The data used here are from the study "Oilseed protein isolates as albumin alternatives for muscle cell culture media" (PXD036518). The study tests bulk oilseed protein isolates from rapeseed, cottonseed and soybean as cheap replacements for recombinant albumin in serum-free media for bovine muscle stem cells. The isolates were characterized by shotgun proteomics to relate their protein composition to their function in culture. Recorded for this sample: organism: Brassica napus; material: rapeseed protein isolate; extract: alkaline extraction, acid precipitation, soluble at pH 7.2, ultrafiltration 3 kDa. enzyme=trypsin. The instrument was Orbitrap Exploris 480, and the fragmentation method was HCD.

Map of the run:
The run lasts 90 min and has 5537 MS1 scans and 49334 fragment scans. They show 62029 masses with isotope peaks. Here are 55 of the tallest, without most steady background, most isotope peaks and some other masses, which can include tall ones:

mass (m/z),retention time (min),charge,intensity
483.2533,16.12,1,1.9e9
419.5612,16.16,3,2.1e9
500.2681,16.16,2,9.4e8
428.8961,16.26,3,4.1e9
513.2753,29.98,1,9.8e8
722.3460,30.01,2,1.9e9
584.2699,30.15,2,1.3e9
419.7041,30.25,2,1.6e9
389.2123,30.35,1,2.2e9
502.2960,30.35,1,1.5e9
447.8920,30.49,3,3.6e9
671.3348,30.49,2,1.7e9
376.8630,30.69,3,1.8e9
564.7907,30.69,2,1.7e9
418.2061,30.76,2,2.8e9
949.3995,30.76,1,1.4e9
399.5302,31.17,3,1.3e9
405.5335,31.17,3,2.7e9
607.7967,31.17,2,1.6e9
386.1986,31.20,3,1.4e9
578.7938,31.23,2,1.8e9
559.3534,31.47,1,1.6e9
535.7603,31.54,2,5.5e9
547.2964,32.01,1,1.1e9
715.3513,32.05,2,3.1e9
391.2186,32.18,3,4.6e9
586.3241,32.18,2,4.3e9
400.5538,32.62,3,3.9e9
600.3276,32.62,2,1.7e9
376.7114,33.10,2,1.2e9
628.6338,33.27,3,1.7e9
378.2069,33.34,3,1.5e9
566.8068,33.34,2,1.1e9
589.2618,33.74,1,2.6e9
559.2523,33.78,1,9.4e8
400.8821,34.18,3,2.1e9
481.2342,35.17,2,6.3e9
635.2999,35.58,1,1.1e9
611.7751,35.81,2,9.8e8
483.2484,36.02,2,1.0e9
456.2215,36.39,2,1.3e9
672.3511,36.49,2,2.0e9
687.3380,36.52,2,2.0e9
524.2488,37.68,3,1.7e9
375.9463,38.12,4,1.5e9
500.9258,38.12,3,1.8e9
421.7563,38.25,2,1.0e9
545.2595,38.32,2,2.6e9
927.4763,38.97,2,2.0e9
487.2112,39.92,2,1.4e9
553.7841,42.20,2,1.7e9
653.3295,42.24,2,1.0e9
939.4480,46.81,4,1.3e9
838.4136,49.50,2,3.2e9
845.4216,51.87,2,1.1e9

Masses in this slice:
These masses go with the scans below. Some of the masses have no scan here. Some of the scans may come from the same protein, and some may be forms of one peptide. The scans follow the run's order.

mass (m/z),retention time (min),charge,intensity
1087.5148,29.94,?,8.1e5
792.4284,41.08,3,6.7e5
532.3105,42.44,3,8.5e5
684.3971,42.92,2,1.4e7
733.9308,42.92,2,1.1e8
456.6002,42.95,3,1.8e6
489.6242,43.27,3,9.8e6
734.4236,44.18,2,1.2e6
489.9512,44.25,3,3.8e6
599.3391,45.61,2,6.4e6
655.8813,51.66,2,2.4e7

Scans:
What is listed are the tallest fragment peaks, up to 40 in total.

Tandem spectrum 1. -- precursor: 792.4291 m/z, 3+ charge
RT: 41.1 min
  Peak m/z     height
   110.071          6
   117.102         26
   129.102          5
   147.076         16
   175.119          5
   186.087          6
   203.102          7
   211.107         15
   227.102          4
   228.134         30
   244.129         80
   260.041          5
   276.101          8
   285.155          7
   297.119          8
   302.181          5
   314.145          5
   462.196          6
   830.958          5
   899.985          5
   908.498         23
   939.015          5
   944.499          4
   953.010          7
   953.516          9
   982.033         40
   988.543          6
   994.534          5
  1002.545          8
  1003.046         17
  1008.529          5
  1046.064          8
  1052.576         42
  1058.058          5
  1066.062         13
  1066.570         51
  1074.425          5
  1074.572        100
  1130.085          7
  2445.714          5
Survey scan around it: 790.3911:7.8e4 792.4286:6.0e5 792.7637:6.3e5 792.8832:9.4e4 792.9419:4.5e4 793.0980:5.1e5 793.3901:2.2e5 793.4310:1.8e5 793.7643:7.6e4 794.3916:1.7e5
Proposed peptides:
#1 VQGQFGVIRPPLRQGQGGQQPQ (confidence 90%)
Protein: Cruciferin CRU4 (CRU4, P33522)
Peak identities:
  147.08 y1
  186.09 int(QG)
  211.11 b2-NH3
  227.10 y2-NH3
  228.13 b2
  244.13 y2
  285.16 b3
  314.15 int(QGQ)
  899.99 y17-NH3++
  908.50 y17++
  982.03 y18++
  1002.55 b19++
  1003.05 b19++ isotope
  1046.06 y19++
  1058.06 b20-NH3++
  1066.06 y20-NH3++
  1066.57 b20++
  1074.57 y20++
  1130.09 y21-NH3++

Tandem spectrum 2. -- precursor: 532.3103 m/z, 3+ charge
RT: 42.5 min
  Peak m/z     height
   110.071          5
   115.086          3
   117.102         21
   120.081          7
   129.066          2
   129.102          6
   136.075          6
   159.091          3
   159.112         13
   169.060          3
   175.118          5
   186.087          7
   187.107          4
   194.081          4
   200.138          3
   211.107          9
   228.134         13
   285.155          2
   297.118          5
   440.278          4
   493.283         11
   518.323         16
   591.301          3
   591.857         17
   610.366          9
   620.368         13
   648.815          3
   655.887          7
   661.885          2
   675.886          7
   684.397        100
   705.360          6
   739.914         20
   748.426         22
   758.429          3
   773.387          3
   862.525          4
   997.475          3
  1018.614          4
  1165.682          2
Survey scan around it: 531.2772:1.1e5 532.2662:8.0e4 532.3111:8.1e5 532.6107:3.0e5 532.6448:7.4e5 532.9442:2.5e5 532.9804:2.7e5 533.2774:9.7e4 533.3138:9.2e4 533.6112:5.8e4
Against scan 1, the neutral mass is about 780.36 Da lighter. Shared peaks include that scan's b2 and b3. Shifted by that mass, divided by the ion's charge: that scan's y17++ to 518.32 (y9++ here), y18++ to 591.86 (y10++ here), y19++ to 655.89 (y11++ here), y20++ to 684.40 (y12++ here).
Proposed peptides:
#1 VQGQFGVIRPPLRQ (confidence 99%)
Protein: Cruciferin CRU4 (CRU4, P33522)
Peak identities:
  120.08 imm F
  129.07 y1-H2O
  186.09 int(QG)
  200.14 a2
  211.11 b2-NH3
  228.13 b2
  285.16 b3
  440.28 y7++
  493.28 b9++
  518.32 y9++
  591.86 y10++
  610.37 y5
  655.89 y11++
  675.89 y12-NH3++
  684.40 y12++
  739.91 y13-NH3++
  748.43 y13++
  862.53 y7-NH3
  1018.61 y9-NH3
  1165.68 y10-NH3

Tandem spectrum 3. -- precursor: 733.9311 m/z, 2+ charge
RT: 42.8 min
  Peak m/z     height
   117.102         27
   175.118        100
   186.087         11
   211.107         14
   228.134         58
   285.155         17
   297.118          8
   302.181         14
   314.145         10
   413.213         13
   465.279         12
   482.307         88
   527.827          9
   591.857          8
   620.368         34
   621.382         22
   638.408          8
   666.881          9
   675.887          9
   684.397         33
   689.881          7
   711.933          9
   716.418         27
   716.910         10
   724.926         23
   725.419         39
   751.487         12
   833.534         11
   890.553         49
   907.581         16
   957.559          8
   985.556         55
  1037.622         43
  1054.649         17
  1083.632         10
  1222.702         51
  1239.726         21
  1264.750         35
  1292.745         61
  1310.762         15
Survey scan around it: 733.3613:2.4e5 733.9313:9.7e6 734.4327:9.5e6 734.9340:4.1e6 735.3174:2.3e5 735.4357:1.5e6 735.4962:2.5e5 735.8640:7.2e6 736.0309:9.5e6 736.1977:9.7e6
Relative to scan 2, this peptide measures about 128.06 Da lighter. Recurring here: scan 2's b2 and b3. Shifted by that mass, divided by the ion's charge: that scan's y5 to 482.31 (y4 here), y10++ to 527.83 (y9++ here), y11++ to 591.86 (y10++ here), y12++ to 620.37 (y11++ here), y13++ to 684.40 (y12++ here).
Proposed peptides:
#1 VQGQFGVIRPPLR (confidence 99%)
Protein: Cruciferin CRU4 (CRU4, P33522)
Peak identities:
  175.12 y1
  186.09 int(QG)
  211.11 b2-NH3
  228.13 b2
  285.16 b3
  314.15 int(QGQ)
  413.21 b4
  465.28 y4-NH3
  482.31 y4
  527.83 y9++
  591.86 y10++
  620.37 y11++
  621.38 y5-NH3
  638.41 y5
  675.89 y12-NH3++
  684.40 y12++
  724.93 p-H2O++
  725.42 p-NH3++
  751.49 y6
  833.53 y7-NH3
  890.55 y8-NH3
  907.58 y8
  957.56 a9
  985.56 b9
  1037.62 y9-NH3
  1054.65 y9
  1222.70 y11-NH3
  1239.73 y11
  1264.75 a12
  1292.75 b12

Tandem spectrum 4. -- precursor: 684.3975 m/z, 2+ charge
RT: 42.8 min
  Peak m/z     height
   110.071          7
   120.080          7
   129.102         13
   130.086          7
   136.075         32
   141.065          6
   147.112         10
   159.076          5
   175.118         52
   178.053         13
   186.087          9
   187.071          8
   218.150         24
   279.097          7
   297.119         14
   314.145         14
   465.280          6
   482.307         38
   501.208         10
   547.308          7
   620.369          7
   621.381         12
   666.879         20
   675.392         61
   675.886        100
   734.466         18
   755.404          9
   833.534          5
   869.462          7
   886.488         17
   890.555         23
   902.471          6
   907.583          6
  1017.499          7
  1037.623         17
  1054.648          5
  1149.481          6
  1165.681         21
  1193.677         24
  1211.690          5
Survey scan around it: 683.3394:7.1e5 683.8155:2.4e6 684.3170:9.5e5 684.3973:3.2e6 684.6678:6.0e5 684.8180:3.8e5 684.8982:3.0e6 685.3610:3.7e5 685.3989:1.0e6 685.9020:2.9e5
Relative to scan 3, this peptide measures about 99.07 Da lighter. The two peak together, so the shorter may have broken off the longer in the ion source. Recurring here: that scan's y1, y4, y8, y9 and y11++. Shifted by that mass: that scan's b3 to 186.09 (b2 here), b4 to 314.15 (b3 here), b9 to 886.49 (b8 here), b12 to 1193.68 (b11 here).
Proposed peptides:
#1 QGQFGVIRPPLR (confidence 99%)
Protein: Cruciferin CRU4 (CRU4, P33522)
Peak identities:
  120.08 imm F
  175.12 y1
  186.09 b2
  297.12 b3-NH3
  314.15 b3
  465.28 y4-NH3
  482.31 y4
  501.21 b5-NH3
  620.37 y11++
  621.38 y5-NH3
  675.39 p-H2O++
  675.89 p-NH3++
  734.47 y6-NH3
  833.53 y7-NH3
  869.46 b8-NH3
  886.49 b8
  890.56 y8-NH3
  907.58 y8
  1037.62 y9-NH3
  1054.65 y9
  1165.68 y10-NH3
  1193.68 b11

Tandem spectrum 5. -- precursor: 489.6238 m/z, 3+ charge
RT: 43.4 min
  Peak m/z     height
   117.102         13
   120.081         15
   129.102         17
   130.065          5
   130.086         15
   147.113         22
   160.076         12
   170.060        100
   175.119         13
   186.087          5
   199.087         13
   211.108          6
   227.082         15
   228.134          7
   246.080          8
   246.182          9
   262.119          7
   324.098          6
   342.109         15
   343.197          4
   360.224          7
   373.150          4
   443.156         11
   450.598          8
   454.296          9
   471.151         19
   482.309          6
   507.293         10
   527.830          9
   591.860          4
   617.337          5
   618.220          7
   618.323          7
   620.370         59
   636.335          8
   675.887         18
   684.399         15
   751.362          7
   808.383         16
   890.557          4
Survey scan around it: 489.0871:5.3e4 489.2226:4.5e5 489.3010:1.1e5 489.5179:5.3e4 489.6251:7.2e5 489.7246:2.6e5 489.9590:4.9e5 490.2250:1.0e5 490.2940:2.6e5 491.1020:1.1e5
Same neutral mass as scan 3, at another charge. The peaks in common include that scan's b2, y1, y4, y9++, y10++, y11++ and y12++.
Proposed peptides:
#1 VQGQFGVIRPPLR (confidence 99%)
Protein: Cruciferin CRU4 (CRU4, P33522)
Peak identities:
  120.08 imm F
  175.12 y1
  211.11 b2-NH3
  228.13 b2
  454.30 y8++
  482.31 y4
  527.83 y9++
  591.86 y10++
  620.37 y11++
  675.89 y12-NH3++
  684.40 y12++
  890.56 y8-NH3

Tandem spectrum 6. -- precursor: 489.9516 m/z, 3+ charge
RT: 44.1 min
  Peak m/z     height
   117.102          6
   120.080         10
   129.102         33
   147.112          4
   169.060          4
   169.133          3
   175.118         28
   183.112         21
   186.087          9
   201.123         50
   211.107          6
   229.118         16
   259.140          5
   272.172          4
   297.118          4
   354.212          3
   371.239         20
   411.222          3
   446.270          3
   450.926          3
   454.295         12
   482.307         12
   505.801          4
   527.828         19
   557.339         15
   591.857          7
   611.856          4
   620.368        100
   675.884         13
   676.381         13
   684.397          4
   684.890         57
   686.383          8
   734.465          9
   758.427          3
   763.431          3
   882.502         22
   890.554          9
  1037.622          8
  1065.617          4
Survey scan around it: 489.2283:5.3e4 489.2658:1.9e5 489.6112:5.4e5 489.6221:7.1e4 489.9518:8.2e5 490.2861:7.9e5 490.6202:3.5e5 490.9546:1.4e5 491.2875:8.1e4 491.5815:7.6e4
Relative to scan 5, the neutral mass is about 0.98 Da heavier. Recurring here: scan 5's y1, y4, y8++, y9++, y10++ and y11++. Shifted by that mass, divided by the ion's charge: scan 5's b2 to 229.12, y12++ to 684.89.
Proposed peptides:
#1 VQ(+0.98)GQFGVIRPPLR (confidence 99%)
Protein: Cruciferin CRU4 (CRU4, P33522)
Peak identities:
  120.08 imm F
  175.12 y1
  186.09 int(GQ)
  201.12 a2
  211.11 b2-H2O
  229.12 b2
  454.30 y8++
  482.31 y4
  527.83 y9++
  591.86 y10++
  611.86 y11-NH3++
  620.37 y11++
  676.38 y12-NH3++
  684.89 y12++
  734.47 y6-NH3
  890.55 y8-NH3
  1037.62 y9-NH3

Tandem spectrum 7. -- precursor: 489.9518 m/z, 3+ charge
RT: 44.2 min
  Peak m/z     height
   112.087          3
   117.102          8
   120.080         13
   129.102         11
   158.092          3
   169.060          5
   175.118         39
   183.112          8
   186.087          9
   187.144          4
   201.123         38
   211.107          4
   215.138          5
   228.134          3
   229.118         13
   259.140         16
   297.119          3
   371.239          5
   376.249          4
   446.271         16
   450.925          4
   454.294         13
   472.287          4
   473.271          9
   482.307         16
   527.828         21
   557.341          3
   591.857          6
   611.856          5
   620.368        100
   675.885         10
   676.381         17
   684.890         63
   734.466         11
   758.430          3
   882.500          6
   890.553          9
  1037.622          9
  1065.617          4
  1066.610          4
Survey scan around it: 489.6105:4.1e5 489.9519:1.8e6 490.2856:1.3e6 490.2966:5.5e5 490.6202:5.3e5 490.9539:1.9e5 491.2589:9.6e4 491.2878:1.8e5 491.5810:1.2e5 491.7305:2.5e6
Same precursor as scan 6 and at about the same time. Recurring here: that scan's b2, y1, y4, y8++, y9++, y10++, y11++ and y12++.
Proposed peptides:
#1 VQ(+0.98)GQFGVIRPPLR (confidence 99%)
Protein: Cruciferin CRU4 (CRU4, P33522)
Peak identities:
  112.09 imm R-NH3
  120.08 imm F
  158.09 y1-NH3
  175.12 y1
  186.09 int(GQ)
  201.12 a2
  211.11 b2-H2O
  229.12 b2
  376.25 y6++
  454.29 y8++
  482.31 y4
  527.83 y9++
  591.86 y10++
  611.86 y11-NH3++
  620.37 y11++
  676.38 y12-NH3++
  684.89 y12++
  734.47 y6-NH3
  890.55 y8-NH3
  1037.62 y9-NH3

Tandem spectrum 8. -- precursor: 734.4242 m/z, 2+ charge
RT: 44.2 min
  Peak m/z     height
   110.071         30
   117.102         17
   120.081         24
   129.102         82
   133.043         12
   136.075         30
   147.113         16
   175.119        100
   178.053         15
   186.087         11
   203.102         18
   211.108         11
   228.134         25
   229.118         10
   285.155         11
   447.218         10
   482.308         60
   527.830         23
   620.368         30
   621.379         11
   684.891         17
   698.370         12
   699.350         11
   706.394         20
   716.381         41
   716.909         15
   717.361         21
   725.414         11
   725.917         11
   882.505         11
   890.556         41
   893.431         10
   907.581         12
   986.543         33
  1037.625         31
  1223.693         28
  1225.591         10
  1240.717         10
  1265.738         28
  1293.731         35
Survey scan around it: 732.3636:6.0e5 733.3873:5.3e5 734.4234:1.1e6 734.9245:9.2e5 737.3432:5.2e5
Same neutral mass as scan 7, at another charge and at about the same time. A modification may sit on another residue here, which would move the fragments between the two sites. Shared peaks include that scan's y1, y4, y9++ and y12++.
Proposed peptides:
#1 VQGQ(+0.98)FGVIRPPLR (confidence 99%)
Protein: Cruciferin CRU4 (CRU4, P33522)
Peak identities:
  120.08 imm F
  175.12 y1
  186.09 int(QG)
  211.11 b2-NH3
  228.13 b2
  285.16 b3
  482.31 y4
  527.83 y9++
  621.38 y5-NH3
  684.89 y12++
  699.35 b7-H2O
  717.36 b7
  725.41 p-H2O++
  725.92 p-NH3++
  890.56 y8-NH3
  907.58 y8
  986.54 b9
  1037.63 y9-NH3
  1223.69 y11-NH3
  1240.72 y11
  1265.74 a12
  1293.73 b12

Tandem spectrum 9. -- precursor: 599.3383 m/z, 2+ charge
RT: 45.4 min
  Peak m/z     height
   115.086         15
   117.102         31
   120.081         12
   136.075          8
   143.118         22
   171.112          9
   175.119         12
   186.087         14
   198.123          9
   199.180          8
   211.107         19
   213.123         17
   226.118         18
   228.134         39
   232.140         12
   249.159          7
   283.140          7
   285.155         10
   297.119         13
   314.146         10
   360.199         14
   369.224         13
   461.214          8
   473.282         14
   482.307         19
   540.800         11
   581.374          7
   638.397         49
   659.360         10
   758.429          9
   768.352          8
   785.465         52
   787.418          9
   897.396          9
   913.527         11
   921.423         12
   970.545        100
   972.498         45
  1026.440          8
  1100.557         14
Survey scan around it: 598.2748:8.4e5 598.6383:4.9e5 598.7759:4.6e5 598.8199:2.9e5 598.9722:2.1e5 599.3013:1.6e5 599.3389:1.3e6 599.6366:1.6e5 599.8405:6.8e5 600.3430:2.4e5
Relative to scan 3, this peptide measures about 269.19 Da lighter. Shared peaks include that scan's b2 and b3. Moved by the same mass: that scan's y4 to 213.12 (y2 here), y5 to 369.22 (y3 here), y6 to 482.31 (y4 here), y8 to 638.40 (y6 here), y9 to 785.47 (y7 here).
Proposed peptides:
#1 VQGQFGVIRPP (confidence 99%)
Protein: Cruciferin CRU4 (CRU4, P33522)
Peak identities:
  120.08 imm F
  186.09 int(QG)
  211.11 b2-NH3
  213.12 y2
  228.13 b2
  285.16 b3
  314.15 int(QGQ)
  369.22 y3
  461.21 int(QGQF)
  482.31 y4
  581.37 y5
  638.40 y6
  785.47 y7
  913.53 y8
  970.55 y9

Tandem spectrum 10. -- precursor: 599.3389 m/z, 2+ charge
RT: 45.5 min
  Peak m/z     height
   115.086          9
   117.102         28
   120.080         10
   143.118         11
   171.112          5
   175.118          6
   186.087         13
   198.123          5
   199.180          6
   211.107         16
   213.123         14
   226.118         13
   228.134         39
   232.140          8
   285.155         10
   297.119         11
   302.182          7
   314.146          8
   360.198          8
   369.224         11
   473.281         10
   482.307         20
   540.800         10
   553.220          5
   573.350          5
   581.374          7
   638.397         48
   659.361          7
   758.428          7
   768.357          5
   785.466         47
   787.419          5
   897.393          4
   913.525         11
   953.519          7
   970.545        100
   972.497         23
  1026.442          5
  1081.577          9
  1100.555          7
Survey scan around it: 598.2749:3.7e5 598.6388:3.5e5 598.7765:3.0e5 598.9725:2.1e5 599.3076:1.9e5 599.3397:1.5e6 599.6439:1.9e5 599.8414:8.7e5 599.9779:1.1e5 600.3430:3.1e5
Same precursor as scan 9 and at about the same time. Recurring here: scan 9's y2, y3, y4, y5, y6, y7, y8 and y9.
Proposed peptides:
#1 VQGQFGVIRPP (confidence 99%)
Protein: Cruciferin CRU4 (CRU4, P33522)
Peak identities:
  120.08 imm F
  186.09 int(QG)
  211.11 b2-NH3
  213.12 y2
  228.13 b2
  285.16 b3
  314.15 int(QGQ)
  369.22 y3
  482.31 y4
  581.37 y5
  638.40 y6
  785.47 y7
  913.53 y8
  953.52 y9-NH3
  970.55 y9
  1081.58 y10-NH3

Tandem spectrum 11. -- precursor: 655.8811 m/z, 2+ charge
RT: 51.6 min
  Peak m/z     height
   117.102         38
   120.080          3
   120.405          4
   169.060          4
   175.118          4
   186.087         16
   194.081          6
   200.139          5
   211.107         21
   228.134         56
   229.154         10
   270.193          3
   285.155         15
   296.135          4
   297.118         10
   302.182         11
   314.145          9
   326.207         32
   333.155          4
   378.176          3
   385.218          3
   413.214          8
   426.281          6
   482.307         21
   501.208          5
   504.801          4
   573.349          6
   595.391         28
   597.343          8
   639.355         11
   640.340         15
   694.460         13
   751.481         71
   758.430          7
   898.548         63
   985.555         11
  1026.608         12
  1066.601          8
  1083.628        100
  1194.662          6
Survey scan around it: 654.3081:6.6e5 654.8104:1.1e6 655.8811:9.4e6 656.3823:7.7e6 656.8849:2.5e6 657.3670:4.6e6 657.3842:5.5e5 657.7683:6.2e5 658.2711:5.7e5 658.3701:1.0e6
Against scan 10, this peptide measures about 113.08 Da heavier. Shared peaks include scan 10's b2 and b3. Shifted by that mass: scan 10's y2 to 326.21 (y3 here), y3 to 482.31 (y4 here), y4 to 595.39 (y5 here), y5 to 694.46 (y6 here), y6 to 751.48 (y7 here).
Proposed peptides:
#1 VQGQFGVIRPPL (confidence 99%)
Protein: Cruciferin CRU4 (CRU4, P33522)
Peak identities:
  120.08 imm F
  186.09 int(QG)
  200.14 a2
  211.11 b2-NH3
  228.13 b2
  229.15 y2
  270.19 int(IR)
  285.16 b3
  314.15 int(QGQ)
  326.21 y3
  333.16 int(GQF)
  385.22 a4
  413.21 b4
  426.28 int(GVIR)
  482.31 y4
  595.39 y5
  694.46 y6
  751.48 y7
  898.55 y8
  985.56 b9
  1026.61 y9
  1066.60 y10-NH3
  1083.63 y10
  1194.66 y11-NH3

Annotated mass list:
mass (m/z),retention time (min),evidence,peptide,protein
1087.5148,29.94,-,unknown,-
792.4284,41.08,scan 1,VQGQFGVIRPPLRQGQGGQQPQ,CRU4
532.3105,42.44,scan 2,VQGQFGVIRPPLRQ,CRU4
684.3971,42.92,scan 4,QGQFGVIRPPLR,CRU4
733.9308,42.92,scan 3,VQGQFGVIRPPLR,CRU4
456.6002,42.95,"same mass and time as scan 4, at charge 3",QGQFGVIRPPLR,CRU4
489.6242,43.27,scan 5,VQGQFGVIRPPLR,CRU4
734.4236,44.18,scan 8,VQGQ(+0.98)FGVIRPPLR,CRU4
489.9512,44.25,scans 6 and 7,VQ(+0.98)GQFGVIRPPLR,CRU4
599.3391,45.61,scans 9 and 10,VQGQFGVIRPP,CRU4
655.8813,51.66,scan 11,VQGQFGVIRPPL,CRU4

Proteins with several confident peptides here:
- Scans 1, 2, 3, 4, 5, 6, 7, 8, 9, 10 and 11: 6 peptides of Cruciferin CRU4 (CRU4, P33522). These scans cover residues 251-272 of its 465 residues.